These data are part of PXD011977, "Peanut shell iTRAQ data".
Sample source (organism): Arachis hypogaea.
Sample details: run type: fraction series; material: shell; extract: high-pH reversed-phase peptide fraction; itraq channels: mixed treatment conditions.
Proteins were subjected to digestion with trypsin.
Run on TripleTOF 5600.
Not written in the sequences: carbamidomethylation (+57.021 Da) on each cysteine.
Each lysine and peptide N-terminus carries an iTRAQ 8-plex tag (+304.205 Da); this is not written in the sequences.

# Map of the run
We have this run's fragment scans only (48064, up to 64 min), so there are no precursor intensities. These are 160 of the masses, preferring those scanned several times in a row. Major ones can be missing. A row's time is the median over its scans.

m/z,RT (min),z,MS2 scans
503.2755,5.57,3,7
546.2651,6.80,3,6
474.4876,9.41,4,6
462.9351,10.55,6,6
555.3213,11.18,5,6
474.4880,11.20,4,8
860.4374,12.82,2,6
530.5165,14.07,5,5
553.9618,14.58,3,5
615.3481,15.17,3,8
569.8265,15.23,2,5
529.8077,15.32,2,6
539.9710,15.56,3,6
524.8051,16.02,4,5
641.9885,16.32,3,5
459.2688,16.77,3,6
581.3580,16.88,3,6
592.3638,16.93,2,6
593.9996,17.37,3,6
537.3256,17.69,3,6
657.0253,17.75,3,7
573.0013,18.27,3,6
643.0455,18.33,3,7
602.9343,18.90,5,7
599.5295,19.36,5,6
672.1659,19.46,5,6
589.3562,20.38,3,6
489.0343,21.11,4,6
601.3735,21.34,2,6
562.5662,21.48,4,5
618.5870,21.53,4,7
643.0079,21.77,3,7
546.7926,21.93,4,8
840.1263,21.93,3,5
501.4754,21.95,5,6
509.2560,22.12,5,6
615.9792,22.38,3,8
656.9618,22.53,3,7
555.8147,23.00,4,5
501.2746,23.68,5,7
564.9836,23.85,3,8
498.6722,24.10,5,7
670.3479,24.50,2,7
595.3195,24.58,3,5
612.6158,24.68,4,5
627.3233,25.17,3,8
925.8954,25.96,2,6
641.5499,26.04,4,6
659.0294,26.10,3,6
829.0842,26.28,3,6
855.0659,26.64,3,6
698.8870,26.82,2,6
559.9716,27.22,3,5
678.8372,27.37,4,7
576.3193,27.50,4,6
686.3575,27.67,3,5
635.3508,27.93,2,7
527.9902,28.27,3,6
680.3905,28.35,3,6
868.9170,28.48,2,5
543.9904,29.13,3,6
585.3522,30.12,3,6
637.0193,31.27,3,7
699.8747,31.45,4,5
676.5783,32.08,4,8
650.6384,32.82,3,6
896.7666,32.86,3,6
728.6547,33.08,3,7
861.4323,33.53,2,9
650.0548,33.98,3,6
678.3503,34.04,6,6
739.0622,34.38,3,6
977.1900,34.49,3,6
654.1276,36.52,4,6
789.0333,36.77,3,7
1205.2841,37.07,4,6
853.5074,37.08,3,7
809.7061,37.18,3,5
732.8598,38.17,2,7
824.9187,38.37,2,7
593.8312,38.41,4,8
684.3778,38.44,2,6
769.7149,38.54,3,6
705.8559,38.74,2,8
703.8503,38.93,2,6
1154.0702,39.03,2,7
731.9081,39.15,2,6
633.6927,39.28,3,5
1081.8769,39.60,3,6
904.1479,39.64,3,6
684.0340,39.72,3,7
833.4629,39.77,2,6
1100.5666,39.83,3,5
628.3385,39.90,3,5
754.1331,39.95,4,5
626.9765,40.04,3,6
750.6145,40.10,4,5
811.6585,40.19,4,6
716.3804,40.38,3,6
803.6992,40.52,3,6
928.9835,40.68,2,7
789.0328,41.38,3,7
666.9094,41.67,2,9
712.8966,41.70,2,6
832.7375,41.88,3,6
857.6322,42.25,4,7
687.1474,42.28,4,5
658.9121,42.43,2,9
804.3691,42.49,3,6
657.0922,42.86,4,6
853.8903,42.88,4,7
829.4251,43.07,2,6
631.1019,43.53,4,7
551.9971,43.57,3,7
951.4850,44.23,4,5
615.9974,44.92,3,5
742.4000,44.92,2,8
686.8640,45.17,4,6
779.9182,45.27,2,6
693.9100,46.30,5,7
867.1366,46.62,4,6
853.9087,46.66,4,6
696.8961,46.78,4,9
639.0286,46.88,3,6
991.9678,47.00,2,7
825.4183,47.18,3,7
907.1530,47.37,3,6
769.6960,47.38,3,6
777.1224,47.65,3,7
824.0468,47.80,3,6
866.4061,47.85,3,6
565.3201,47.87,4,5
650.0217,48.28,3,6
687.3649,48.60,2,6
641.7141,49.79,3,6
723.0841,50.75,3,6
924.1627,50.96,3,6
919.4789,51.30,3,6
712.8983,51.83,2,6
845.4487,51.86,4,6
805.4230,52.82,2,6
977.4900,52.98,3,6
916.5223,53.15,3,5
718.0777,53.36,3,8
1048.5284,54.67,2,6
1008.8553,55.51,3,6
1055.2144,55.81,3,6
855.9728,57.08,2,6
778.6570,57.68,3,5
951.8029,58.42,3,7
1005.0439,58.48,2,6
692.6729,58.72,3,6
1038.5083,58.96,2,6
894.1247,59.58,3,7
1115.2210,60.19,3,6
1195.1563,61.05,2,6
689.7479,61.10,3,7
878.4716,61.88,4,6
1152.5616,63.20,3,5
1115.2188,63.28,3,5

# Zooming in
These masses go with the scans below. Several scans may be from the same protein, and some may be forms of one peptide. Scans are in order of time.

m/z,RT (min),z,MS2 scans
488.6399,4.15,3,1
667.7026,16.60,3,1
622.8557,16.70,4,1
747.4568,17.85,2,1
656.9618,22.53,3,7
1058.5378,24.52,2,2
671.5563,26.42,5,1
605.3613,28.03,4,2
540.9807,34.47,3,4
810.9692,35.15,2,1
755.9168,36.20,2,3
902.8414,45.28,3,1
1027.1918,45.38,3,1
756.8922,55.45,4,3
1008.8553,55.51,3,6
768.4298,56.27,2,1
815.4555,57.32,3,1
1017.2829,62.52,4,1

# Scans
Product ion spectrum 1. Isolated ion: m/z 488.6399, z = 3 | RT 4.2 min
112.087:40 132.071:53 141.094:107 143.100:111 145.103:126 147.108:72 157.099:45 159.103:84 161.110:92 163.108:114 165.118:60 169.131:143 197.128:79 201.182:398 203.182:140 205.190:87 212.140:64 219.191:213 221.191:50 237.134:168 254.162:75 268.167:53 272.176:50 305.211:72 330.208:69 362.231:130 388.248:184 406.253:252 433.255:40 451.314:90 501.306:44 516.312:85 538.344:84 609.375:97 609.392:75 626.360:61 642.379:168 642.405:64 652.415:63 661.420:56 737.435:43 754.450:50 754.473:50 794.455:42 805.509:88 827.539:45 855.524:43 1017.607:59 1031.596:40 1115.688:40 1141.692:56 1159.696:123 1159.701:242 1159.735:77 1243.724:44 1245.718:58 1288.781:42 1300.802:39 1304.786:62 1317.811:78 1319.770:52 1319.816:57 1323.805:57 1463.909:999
Leading candidate: TPRPVASK (75%) or other (25%)
From: V-type proton ATPase catalytic subunit A (Ahy_A04g021649, A0A445DLJ6), if the peptide is right
Annotation:
- y_1 +K, 451.314
- y_2 +S, 538.344
- y_3 +A, 609.392
- y_5 +PV, 805.509
- b_1 +T, 406.253
- b_3^2+ +PR, 330.208
- b_5 +PV, 855.524
- b_3-17, 642.379
- prec, 1463.909
- R-17 immonium, 112.087
- cleaved tag, 305.211

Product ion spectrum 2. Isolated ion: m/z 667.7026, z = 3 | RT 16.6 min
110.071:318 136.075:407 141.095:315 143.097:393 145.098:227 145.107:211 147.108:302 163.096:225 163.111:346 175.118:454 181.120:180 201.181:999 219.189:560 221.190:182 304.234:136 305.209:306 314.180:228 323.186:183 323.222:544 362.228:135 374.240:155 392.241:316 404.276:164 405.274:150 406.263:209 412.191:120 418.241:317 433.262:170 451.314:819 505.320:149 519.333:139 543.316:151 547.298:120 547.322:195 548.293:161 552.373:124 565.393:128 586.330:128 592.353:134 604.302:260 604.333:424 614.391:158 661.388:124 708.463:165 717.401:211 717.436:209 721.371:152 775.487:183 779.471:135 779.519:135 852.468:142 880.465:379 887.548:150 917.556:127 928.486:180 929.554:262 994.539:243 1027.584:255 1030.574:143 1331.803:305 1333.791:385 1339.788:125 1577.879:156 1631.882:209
Leading candidate: SLSSLEQDEGLSK (45%) or SISSLEQDEGLSK (45%)
From: DUF1990 domain-containing protein (Ahy_B03g068833, A0A445AAX7)
Annotation for the leading candidate:
- y_1 +K, 451.314
- y_4 +GLS, 708.463
- b_1 +S, 392.241
- b_2 +L, 505.320
- b_3 +S, 592.353
- b_4-18, 661.388
- cleaved tag, 305.209

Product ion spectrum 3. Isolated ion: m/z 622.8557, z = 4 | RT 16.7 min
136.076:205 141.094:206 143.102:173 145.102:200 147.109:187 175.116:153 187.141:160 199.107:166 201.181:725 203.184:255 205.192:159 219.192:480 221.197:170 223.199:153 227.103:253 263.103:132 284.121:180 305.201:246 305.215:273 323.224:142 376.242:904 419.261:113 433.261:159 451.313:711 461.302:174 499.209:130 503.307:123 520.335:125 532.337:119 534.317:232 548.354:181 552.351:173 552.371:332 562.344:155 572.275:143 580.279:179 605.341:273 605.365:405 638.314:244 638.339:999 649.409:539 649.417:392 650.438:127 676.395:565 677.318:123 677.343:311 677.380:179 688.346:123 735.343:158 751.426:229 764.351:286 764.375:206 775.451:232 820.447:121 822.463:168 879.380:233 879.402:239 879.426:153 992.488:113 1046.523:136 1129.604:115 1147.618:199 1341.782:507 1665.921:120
Leading candidate: AFDLASKPEGAGSPTK (99%)
From: NAD(P)-binding domain-containing protein (Ahy_A04g019770, A0A445DGI7)
Annotation:
- y_1 +K, 451.313
- y_2 +T, 552.371
- y_3 +P, 649.417
- y_9, 1147.618
- b_1 +A, 376.242
- b_3 +FD, 638.339
- b_4 +L, 751.426
- b_5 +A, 822.463
- b_7 +SK, 1341.782
- y_5-18, 775.451
- y_9-18, 1129.604
- int PEG, 284.121
- int PEGAGS, 499.209

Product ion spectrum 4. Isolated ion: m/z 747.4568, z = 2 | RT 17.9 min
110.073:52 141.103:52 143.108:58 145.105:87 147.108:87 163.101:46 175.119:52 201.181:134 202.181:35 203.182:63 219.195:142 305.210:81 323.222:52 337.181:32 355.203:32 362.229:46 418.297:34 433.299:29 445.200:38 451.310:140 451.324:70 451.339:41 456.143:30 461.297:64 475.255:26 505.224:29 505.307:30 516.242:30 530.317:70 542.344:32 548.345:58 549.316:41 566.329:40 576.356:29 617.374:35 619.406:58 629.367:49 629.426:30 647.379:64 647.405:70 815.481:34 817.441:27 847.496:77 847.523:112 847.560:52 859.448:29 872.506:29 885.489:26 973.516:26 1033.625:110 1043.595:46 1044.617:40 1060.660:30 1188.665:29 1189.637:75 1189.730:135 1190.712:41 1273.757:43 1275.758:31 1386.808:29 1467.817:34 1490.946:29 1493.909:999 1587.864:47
Leading candidate: GVSVPALDK (99%)
From: V-type proton ATPase catalytic subunit A (Ahy_A04g021649, A0A445DLJ6)
Annotation:
- y_1 +K, 451.324
- y_5, 847.523
- y_7 +SV, 1033.625
- b_1 +G, 362.229
- b_2 +V, 461.297
- b_3 +S, 548.345
- b_4 +V, 647.405
- b_6 +PA, 815.481
- b_8 +LD, 1043.595
- y_2-17, 549.316
- b_3-18, 530.317
- a_4, 619.406

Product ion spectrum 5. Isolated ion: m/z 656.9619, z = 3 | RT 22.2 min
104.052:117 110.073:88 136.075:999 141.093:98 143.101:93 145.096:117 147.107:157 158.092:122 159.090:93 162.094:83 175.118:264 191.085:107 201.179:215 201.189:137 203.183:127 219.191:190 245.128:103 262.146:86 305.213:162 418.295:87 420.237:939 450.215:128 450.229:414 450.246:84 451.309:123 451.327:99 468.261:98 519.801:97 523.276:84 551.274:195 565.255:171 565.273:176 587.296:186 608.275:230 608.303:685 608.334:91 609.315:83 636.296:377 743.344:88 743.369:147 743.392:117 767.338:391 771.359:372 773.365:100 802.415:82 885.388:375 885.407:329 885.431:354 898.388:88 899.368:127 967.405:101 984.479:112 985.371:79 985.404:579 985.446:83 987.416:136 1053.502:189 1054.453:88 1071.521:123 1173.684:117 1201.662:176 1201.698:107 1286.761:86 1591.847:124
Leading candidate: DMGYNVSMMADSTSR (99%)
From: V-type proton ATPase catalytic subunit A (Ahy_A04g021649, A0A445DLJ6)
Annotation:
- y_1 +R, 175.118
- y_2 +S, 262.146
- y_4 +ST, 450.229
- y_5 +D, 565.255
- y_6 +A, 636.296
- y_7 +M, 767.338
- y_8 +M, 898.388
- y_9 +S, 985.404
- b_1 +D, 420.237
- b_2 +M, 551.274
- b_3 +G, 608.303
- b_4 +Y, 771.359
- b_5 +N, 885.407
- b_6 +V, 984.479
- b_7 +S, 1071.521
- y_1-17, 158.092
- y_2-17, 245.128
- y_9-18, 967.405
- b_7-18, 1053.502
- a_2, 523.276
- a_4, 743.369
- M immonium, 104.052
- Y immonium, 136.075
- cleaved tag, 305.213

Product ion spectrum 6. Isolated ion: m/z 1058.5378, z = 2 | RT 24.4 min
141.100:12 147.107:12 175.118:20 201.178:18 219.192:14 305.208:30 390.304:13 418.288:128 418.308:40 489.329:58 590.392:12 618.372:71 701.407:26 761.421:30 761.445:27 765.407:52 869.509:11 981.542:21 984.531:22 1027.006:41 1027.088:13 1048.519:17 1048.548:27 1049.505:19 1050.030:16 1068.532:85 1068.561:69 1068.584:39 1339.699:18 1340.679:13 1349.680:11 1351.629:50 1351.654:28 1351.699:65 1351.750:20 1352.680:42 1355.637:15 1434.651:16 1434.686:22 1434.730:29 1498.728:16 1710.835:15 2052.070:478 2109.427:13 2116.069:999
Leading candidate: LAEM(+15.99)PADSGYPAYLAAR (90%)
From: V-type proton ATPase catalytic subunit A (Ahy_A04g021649, A0A445DLJ6)
Annotation:
- y_1 +R, 175.118
- y_7, 761.421
- y_10 +SGY, 1068.532
- y_13 +PAD, 1351.654
- b_1 +L, 418.288
- b_2 +A, 489.329
- b_3 +E, 618.372
- b_4 +M(+15.99), 765.407
- b_7 +PAD, 1048.519
- b_10 +SGY, 1355.637
- b_4-64, 701.407
- b_11-18, 1434.686
- a_1, 390.304
- prec-17^2+, 1050.030
- prec, 2116.069
- cleaved tag, 305.208

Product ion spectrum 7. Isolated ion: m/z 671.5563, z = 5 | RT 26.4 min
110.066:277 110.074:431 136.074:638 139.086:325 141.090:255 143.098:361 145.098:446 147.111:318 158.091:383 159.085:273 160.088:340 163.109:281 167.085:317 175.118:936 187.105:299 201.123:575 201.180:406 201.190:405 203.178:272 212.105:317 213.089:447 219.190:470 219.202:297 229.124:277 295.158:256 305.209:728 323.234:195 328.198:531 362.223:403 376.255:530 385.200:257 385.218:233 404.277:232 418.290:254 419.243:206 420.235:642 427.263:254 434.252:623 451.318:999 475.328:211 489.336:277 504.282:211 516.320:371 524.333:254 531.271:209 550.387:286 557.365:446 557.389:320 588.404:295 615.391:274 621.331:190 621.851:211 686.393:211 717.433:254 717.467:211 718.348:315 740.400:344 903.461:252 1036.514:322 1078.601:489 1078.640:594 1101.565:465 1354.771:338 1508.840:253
Leading candidate: EKPDYLATVDVDPNSPTYSEVIHR (90%)
From: Selenium-binding protein (Ahy_B03g068764, A0A445AAR7)
Annotation:
- y_1 +R, 175.118
- y_4 +VIH, 524.333
- y_6 +SE, 740.400
- y_7 +Y, 903.461
- y_9 +PT, 1101.565
- b_1 +E, 434.252
- b_4 +KPD, 1078.640
- b_6 +YL, 1354.771
- y_1-17, 158.091
- b_8-18, 1508.840
- H immonium, 110.074
- Y immonium, 136.074
- cleaved tag, 305.209

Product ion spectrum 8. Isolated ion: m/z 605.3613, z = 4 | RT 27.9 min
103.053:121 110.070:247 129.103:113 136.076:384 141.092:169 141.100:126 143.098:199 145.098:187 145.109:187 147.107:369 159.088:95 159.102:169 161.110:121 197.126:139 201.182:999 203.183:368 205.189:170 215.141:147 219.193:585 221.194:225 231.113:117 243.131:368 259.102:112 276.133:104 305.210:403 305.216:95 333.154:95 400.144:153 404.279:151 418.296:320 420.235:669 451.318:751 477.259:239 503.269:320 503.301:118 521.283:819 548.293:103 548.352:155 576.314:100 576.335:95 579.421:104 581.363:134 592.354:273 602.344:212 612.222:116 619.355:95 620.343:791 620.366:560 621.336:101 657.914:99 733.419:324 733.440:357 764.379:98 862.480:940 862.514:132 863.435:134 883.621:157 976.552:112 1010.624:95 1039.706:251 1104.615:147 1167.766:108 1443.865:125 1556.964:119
Leading candidate: DTVLELEFQGVKK (99%)
From: V-type proton ATPase catalytic subunit A (Ahy_A04g021649, A0A445DLJ6)
Annotation:
- y_1 +K, 451.318
- y_2 +K, 883.621
- y_4 +GV, 1039.706
- y_5 +Q, 1167.766
- y_6^2+ +F, 657.914
- y_7 +E, 1443.865
- y_8 +L, 1556.964
- b_1 +D, 420.235
- b_2 +T, 521.283
- b_3 +V, 620.366
- b_4 +L, 733.440
- b_5 +E, 862.480
- b_7 +LE, 1104.615
- b_2-18, 503.269
- b_3-18, 602.344
- a_3, 592.354
- int FQG, 333.154
- cleaved tag, 305.210

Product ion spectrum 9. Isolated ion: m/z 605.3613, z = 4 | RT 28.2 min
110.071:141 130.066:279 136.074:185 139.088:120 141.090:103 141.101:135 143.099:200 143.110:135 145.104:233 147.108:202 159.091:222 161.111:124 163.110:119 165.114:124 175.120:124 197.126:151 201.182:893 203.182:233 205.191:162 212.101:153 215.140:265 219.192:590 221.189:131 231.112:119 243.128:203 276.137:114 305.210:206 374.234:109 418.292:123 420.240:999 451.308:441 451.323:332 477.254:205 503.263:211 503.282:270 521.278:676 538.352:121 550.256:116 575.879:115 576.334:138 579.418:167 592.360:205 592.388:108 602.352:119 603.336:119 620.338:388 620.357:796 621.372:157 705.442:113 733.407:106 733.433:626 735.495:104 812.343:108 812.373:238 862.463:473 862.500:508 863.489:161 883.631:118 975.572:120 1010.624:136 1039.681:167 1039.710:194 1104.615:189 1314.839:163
Same precursor as scan 8 and at about the same time. Recurring here: that scan's b_1, b_2, b_3, b_4, b_7, y_1, y_2 and y_4.
Leading candidate: DTVLELEFQGVKK (99%)
From: V-type proton ATPase catalytic subunit A (Ahy_A04g021649, A0A445DLJ6)
Annotation:
- y_1 +K, 451.323
- y_2 +K, 883.631
- y_4 +GV, 1039.710
- y_6 +FQ, 1314.839
- b_1 +D, 420.240
- b_2 +T, 521.278
- b_3 +V, 620.357
- b_4 +L, 733.433
- b_6 +EL, 975.572
- b_7 +E, 1104.615
- y_5-17^2+, 575.879
- b_2-18, 503.282
- b_3-18, 602.352
- a_3, 592.360
- a_4, 705.442

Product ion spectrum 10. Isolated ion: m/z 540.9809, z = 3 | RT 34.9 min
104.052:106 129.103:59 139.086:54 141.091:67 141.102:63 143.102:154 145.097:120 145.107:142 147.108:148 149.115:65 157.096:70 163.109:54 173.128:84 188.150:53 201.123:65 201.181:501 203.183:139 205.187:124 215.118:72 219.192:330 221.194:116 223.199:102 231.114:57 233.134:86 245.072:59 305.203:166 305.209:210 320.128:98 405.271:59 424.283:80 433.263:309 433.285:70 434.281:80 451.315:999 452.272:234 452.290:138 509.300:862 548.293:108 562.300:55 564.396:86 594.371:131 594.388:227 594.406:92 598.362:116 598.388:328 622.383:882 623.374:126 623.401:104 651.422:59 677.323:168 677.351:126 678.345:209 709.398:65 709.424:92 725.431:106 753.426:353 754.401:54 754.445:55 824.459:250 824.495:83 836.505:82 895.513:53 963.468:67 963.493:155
Leading candidate: FGLMAAQFK (99%)
From: NAD(P)H dehydrogenase (quinone) (Ahy_A02g005799, A0A445DRP4)
Annotation:
- y_1 +K, 451.315
- y_2 +F, 598.388
- b_2 +FG, 509.300
- b_3 +L, 622.383
- b_4 +M, 753.426
- b_5 +A, 824.459
- b_6 +A, 895.513
- y_3-17, 709.424
- a_1, 424.283
- a_3, 594.388
- a_4, 725.431
- M immonium, 104.052
- cleaved tag, 305.209

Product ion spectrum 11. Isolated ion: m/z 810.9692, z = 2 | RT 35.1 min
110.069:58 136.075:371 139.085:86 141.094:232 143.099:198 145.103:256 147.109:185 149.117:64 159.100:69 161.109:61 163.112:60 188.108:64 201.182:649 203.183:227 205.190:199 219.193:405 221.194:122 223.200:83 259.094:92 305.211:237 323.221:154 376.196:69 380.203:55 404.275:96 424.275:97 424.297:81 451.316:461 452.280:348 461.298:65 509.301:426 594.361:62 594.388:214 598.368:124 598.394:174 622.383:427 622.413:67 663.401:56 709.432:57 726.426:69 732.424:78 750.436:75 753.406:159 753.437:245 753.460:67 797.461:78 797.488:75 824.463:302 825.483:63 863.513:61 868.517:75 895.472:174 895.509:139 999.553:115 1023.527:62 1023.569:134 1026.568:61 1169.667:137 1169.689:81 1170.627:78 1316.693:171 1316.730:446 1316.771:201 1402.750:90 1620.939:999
The same neutral mass as scan 10, at another charge and at about the same time. Recurring here: that scan's b_2, b_3, b_4, b_5, b_6, y_1 and y_2.
Leading candidate: FGLMAAQFK (99%)
From: NAD(P)H dehydrogenase (quinone) (Ahy_A02g005799, A0A445DRP4)
Annotation:
- y_1 +K, 451.316
- y_2 +F, 598.394
- y_4 +AQ, 797.488
- y_5 +A, 868.517
- y_6 +M, 999.553
- y_8 +GL, 1169.667
- b_1 +F, 452.280
- b_2 +G, 509.301
- b_3 +L, 622.383
- b_4 +M, 753.437
- b_5 +A, 824.463
- b_6 +A, 895.509
- b_7 +Q, 1023.569
- b_8 +F, 1170.627
- y_3-17, 709.432
- a_3, 594.388
- prec, 1620.939
- cleaved tag, 305.211

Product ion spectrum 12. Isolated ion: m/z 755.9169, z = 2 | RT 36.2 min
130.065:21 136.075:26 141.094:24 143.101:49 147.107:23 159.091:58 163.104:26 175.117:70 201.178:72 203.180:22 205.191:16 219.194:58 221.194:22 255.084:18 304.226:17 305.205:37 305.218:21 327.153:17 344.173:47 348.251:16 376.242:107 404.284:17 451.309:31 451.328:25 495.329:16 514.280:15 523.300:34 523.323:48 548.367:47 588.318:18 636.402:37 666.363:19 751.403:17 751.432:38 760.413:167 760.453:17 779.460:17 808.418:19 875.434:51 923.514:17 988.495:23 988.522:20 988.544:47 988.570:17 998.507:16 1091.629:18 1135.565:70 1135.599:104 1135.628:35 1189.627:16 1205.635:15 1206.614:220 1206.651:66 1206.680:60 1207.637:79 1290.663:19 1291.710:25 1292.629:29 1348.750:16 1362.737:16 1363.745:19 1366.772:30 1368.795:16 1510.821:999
Leading candidate: AFLDATGGLWR (99%)
From: NAD(P)H dehydrogenase (quinone) (Ahy_A02g005799, A0A445DRP4)
Annotation:
- y_1 +R, 175.117
- y_5, 588.318
- y_7 +AT, 760.413
- y_8 +D, 875.434
- y_9 +L, 988.522
- y_10 +F, 1135.599
- b_2 +AF, 523.323
- b_3 +L, 636.402
- b_4 +D, 751.432
- b_6 +AT, 923.514
- y_2-17, 344.173
- y_4-17, 514.280
- a_1, 348.251
- a_2, 495.329
- W immonium, 159.091

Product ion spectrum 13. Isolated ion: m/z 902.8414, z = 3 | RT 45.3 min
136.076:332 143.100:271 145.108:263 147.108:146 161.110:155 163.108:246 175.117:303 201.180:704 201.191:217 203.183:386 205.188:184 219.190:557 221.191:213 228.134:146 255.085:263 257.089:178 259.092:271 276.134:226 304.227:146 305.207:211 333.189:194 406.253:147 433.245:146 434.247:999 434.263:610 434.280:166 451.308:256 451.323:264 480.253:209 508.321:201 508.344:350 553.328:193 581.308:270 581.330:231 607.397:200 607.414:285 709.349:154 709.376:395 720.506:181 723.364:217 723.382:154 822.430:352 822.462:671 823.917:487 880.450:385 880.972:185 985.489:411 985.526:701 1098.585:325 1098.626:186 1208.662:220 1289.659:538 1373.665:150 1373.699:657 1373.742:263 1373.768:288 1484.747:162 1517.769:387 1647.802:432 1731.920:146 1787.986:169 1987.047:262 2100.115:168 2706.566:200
Leading candidate: EVLQREDDLN(+0.98)EIVQLVGK (95%)
From: V-type proton ATPase catalytic subunit A (Ahy_A04g021649, A0A445DLJ6)
Annotation:
- y_1 +K, 451.323
- y_2 +G, 508.344
- y_3 +V, 607.414
- y_4 +L, 720.506
- b_1 +E, 434.263
- b_8, 1289.659
- b_10 +LN(+0.98), 1517.769
- b_11^2+ +E, 823.917
- b_12^2+ +I, 880.450
- b_14 +VQ, 1987.047
- b_15 +L, 2100.115
- b_14-17^2+, 985.489
- a_1, 406.253

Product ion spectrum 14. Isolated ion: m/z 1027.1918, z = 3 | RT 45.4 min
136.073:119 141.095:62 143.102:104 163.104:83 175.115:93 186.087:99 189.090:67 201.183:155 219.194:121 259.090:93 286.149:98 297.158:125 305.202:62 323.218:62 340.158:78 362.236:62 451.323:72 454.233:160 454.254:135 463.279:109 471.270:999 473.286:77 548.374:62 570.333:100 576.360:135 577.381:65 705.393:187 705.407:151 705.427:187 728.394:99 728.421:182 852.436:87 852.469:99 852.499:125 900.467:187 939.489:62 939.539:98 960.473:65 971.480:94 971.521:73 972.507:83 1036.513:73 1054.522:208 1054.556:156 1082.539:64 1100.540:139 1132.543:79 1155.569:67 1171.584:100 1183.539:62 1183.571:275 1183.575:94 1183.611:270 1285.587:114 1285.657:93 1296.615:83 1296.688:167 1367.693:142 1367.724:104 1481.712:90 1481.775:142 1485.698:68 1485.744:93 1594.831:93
Leading candidate: GTLEFSDELANLSINAEAGDSAVPAQR (99%)
From: Beta-adaptin-like protein (Ahy_B10g105006, A0A444X7B5)
Annotation:
- y_4, 471.270
- y_5 +V, 570.333
- y_7 +SA, 728.394
- y_9 +GD, 900.467
- y_10 +A, 971.480
- y_11 +E, 1100.540
- y_12 +A, 1171.584
- y_15 +SIN, 1485.744
- b_1 +G, 362.236
- b_2 +T, 463.279
- b_3 +L, 576.360
- b_4 +E, 705.407
- b_5 +F, 852.469
- b_7 +SD, 1054.522
- b_8 +E, 1183.575
- b_10 +LA, 1367.693
- b_12 +NL, 1594.831
- y_2-17, 286.149
- y_4-17, 454.233
- y_11-18, 1082.539
- b_7-18, 1036.513
- a_3, 548.374
- int AN, 186.087

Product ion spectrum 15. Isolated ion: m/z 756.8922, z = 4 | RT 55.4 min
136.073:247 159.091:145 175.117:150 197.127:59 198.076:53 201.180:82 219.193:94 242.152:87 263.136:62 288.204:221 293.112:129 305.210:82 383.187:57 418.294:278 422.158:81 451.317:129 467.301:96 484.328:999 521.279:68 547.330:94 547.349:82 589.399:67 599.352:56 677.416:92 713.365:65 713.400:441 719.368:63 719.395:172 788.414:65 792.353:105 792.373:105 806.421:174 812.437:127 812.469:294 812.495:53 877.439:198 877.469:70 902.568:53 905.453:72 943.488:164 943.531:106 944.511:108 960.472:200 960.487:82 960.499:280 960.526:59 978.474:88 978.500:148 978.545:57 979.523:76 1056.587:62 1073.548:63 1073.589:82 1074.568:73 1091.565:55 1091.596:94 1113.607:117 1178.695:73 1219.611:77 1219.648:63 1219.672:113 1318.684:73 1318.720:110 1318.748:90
Leading candidate: LEGDSATIQVYEETAGLMVNDPVLR (99%)
From: V-type proton ATPase catalytic subunit A (Ahy_A04g021649, A0A445DLJ6)
Annotation:
- y_1 +R, 175.117
- y_2 +L, 288.204
- y_4 +PV, 484.328
- y_5 +D, 599.352
- y_6 +N, 713.400
- y_7 +V, 812.469
- y_8 +M, 943.488
- y_9 +L, 1056.587
- y_10 +G, 1113.607
- y_19^2+, 1074.568
- b_1 +L, 418.294
- b_2 +E, 547.330
- b_4 +GD, 719.395
- b_5 +S, 806.421
- b_6 +A, 877.469
- b_7 +T, 978.500
- b_8 +I, 1091.596
- b_9 +Q, 1219.648
- b_10 +V, 1318.720
- y_4-17, 467.301
- b_5-18, 788.414
- b_7-18, 960.499
- b_8-18, 1073.589
- int PV, 197.127
- int IQ, 242.152
- int YE, 293.112
- int YEE, 422.158
- Y immonium, 136.073
- cleaved tag, 305.210

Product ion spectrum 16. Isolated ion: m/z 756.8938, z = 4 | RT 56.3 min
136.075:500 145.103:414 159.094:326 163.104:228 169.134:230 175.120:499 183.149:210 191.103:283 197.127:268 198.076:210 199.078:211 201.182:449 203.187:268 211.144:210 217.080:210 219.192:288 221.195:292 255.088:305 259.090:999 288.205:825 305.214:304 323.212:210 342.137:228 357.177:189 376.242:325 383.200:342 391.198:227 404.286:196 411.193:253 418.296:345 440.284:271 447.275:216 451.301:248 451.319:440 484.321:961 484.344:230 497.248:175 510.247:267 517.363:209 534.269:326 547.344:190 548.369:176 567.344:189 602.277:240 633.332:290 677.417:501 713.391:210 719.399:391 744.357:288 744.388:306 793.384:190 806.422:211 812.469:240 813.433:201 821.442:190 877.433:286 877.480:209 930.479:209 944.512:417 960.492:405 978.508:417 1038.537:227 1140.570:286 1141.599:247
Same precursor as scan 15. The peaks in common include that scan's b_4, b_5, b_7, y_1, y_2, y_4, y_6 and y_7.
Leading candidate: LEGDSATIQVYEETAGLMVNDPVLR (90%)
From: V-type proton ATPase catalytic subunit A (Ahy_A04g021649, A0A445DLJ6)
Annotation:
- y_1 +R, 175.120
- y_2 +L, 288.205
- y_4 +PV, 484.321
- y_6 +ND, 713.391
- y_7 +V, 812.469
- b_1 +L, 418.296
- b_2 +E, 547.344
- b_4 +GD, 719.399
- b_5 +S, 806.422
- b_7 +AT, 978.508
- b_7-18, 960.492
- int QVY, 391.198
- Y immonium, 136.075
- cleaved tag, 305.214

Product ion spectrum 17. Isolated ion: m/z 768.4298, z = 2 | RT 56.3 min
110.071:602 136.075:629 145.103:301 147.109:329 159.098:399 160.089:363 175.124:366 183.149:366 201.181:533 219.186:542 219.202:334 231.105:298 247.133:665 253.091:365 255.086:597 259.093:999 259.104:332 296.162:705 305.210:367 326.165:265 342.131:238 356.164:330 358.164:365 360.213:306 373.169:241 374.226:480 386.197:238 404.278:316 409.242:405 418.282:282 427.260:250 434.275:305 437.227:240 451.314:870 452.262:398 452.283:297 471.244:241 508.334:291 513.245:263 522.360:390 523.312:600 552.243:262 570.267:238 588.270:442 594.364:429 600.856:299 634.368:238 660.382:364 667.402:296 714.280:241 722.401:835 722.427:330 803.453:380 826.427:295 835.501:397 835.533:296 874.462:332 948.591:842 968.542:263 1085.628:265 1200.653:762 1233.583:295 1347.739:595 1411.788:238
Leading candidate: FAAQLLHDFVA (99%)
From: Homeobox domain-containing protein (Ahy_A08g039552, A0A445BWM2)
Annotation:
- y_5, 588.270
- b_1 +F, 452.283
- b_2 +A, 523.312
- b_3 +A, 594.364
- b_4 +Q, 722.427
- b_5 +L, 835.501
- b_6 +L, 948.591
- b_7 +H, 1085.628
- b_8 +D, 1200.653
- b_9 +F, 1347.739
- y_5-18, 570.267
- int LHDF, 513.245
- H immonium, 110.071

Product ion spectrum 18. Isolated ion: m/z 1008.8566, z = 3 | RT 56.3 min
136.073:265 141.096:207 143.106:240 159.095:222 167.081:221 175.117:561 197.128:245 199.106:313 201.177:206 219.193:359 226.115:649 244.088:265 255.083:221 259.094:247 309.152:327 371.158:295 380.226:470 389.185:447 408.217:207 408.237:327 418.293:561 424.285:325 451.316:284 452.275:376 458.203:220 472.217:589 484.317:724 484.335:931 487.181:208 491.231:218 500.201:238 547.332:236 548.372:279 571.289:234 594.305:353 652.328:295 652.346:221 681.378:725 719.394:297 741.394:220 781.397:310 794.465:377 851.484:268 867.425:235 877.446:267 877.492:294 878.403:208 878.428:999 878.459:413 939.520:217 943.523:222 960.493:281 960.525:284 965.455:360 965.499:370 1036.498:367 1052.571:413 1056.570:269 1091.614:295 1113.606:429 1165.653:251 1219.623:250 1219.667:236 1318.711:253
The same neutral mass as scan 16, in a different charge state and at about the same time. Recurring here: scan 16's b_1, b_2, b_4, y_1 and y_4.
Leading candidate: LEGDSATIQVYEETAGLMVNDPVLR (90%)
From: V-type proton ATPase catalytic subunit A (Ahy_A04g021649, A0A445DLJ6)
Annotation:
- y_1 +R, 175.117
- y_4 +PVL, 484.317
- y_9, 1056.570
- y_10 +G, 1113.606
- b_1 +L, 418.293
- b_2 +E, 547.332
- b_4 +GD, 719.394
- b_6 +SA, 877.446
- b_9 +TIQ, 1219.667
- b_10 +V, 1318.711
- y_7-18, 794.465
- b_7-18, 960.493
- Y immonium, 136.073

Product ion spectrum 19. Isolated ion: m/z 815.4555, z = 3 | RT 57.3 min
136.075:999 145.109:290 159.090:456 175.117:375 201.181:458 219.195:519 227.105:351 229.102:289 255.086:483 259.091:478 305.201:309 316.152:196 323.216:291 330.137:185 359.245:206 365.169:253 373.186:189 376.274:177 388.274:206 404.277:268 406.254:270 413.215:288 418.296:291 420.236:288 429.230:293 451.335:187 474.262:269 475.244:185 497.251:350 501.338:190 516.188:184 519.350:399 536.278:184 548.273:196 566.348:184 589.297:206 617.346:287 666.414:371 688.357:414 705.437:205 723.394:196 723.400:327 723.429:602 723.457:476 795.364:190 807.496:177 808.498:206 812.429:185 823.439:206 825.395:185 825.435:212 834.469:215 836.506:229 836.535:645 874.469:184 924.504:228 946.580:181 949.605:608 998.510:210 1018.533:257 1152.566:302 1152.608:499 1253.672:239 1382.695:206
Leading candidate: TLFGLILETPMVHVDDLAR (99%)
From: NAD-dependent epimerase/dehydratase domain-containing protein (Ahy_A08g040665, A0A445C0H1)
Annotation:
- y_1 +R, 175.117
- y_3 +LA, 359.245
- y_4 +D, 474.262
- y_5 +D, 589.297
- y_6 +V, 688.357
- y_7 +H, 825.435
- y_7^2+, 413.215
- y_8 +V, 924.504
- y_10 +PM, 1152.566
- y_12 +ET, 1382.695
- b_1 +T, 406.254
- b_2 +L, 519.350
- b_3 +F, 666.414
- b_4 +G, 723.429
- b_5 +L, 836.506
- b_6 +I, 949.605
- b_2-18, 501.338
- b_4-18, 705.437

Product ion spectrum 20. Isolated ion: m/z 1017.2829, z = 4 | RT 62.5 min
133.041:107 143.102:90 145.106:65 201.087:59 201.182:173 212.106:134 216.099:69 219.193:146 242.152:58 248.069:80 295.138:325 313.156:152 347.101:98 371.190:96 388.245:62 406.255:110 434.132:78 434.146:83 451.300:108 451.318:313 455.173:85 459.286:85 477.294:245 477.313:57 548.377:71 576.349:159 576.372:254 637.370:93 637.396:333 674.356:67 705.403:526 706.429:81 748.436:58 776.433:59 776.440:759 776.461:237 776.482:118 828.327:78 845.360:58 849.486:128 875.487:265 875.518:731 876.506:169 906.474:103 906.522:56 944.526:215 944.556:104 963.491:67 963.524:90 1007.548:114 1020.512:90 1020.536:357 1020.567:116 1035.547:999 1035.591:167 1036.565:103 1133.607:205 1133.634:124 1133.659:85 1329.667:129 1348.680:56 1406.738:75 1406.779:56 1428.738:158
Leading candidate: TAVEAVCPNTVSCADILALGAEISSVLGGGPDWK (90%)
From: peroxidase (Ahy_B04g069830, A0A444ZDP0)
Annotation:
- y_1 +K, 451.318
- y_2 +W, 637.396
- y_4 +PD, 849.486
- y_6 +GG, 963.524
- y_7 +G, 1020.536
- y_8 +L, 1133.634
- y_11 +SSV, 1406.738
- b_1 +T, 406.255
- b_2 +A, 477.294
- b_3 +V, 576.372
- b_4 +E, 705.403
- b_5 +A, 776.440
- b_6 +V, 875.518
- b_7 +C, 1035.547
- b_2-18, 459.286
- b_10-18, 1329.667
- b_11-18, 1428.738
- a_3, 548.377
- a_7, 1007.548
- int EA, 201.087
- int NT, 216.099
- int ALG, 242.152
- int SC, 248.069
- int CAD, 347.101
- int AVEA, 371.190
- int SCAD, 434.132
- C(cam) immonium, 133.041

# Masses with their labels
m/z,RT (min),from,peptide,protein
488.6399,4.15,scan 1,TPRPVASK (uncertain),"V-type proton ATPase catalytic subunit A (A0A445DLJ6), if the peptide is right"
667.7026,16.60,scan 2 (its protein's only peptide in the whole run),SLSSLEQDEGLSK (I or L uncertain),DUF1990 domain-containing protein (A0A445AAX7) (rests on one peptide)
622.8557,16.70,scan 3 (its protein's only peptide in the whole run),AFDLASKPEGAGSPTK,NAD(P)-binding domain-containing protein (A0A445DGI7) (rests on one peptide)
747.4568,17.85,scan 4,GVSVPALDK,V-type proton ATPase catalytic subunit A (A0A445DLJ6)
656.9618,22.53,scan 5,DMGYNVSMMADSTSR,V-type proton ATPase catalytic subunit A (A0A445DLJ6)
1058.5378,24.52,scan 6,LAEM(+15.99)PADSGYPAYLAAR,V-type proton ATPase catalytic subunit A (A0A445DLJ6)
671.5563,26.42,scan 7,EKPDYLATVDVDPNSPTYSEVIHR,Selenium-binding protein (A0A445AAR7)
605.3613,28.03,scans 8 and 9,DTVLELEFQGVKK,V-type proton ATPase catalytic subunit A (A0A445DLJ6)
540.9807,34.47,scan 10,FGLMAAQFK,NAD(P)H dehydrogenase (quinone) (A0A445DRP4)
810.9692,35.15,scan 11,FGLMAAQFK,NAD(P)H dehydrogenase (quinone) (A0A445DRP4)
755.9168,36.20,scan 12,AFLDATGGLWR,NAD(P)H dehydrogenase (quinone) (A0A445DRP4)
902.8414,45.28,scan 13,EVLQREDDLN(+0.98)EIVQLVGK,V-type proton ATPase catalytic subunit A (A0A445DLJ6)
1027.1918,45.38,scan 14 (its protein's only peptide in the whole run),GTLEFSDELANLSINAEAGDSAVPAQR,Beta-adaptin-like protein (A0A444X7B5) (rests on one peptide)
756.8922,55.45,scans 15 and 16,LEGDSATIQVYEETAGLMVNDPVLR,V-type proton ATPase catalytic subunit A (A0A445DLJ6)
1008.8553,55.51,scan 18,LEGDSATIQVYEETAGLMVNDPVLR,V-type proton ATPase catalytic subunit A (A0A445DLJ6)
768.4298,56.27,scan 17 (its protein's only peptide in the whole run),FAAQLLHDFVA,Homeobox domain-containing protein (A0A445BWM2) (rests on one peptide)
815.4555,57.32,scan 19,TLFGLILETPMVHVDDLAR,NAD-dependent epimerase/dehydratase domain-containing protein (A0A445C0H1)
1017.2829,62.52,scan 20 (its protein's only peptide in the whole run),TAVEAVCPNTVSCADILALGAEISSVLGGGPDWK,peroxidase (A0A444ZDP0) (rests on one peptide)

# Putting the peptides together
- Scans 4, 5, 6, 8, 9, 13, 15, 16 and 18: 6 peptides of V-type proton ATPase catalytic subunit A (Ahy_A04g021649, A0A445DLJ6). These scans cover residues 144-168, 208-216, 275-287, 426-440, 452-468 and 568-585 of its 707 residues. Scan 1 may belong here too.
- Scans 10, 11 and 12: 2 peptides of NAD(P)H dehydrogenase (quinone) (Ahy_A02g005799, A0A445DRP4). These scans cover residues 83-102 of its 204 residues.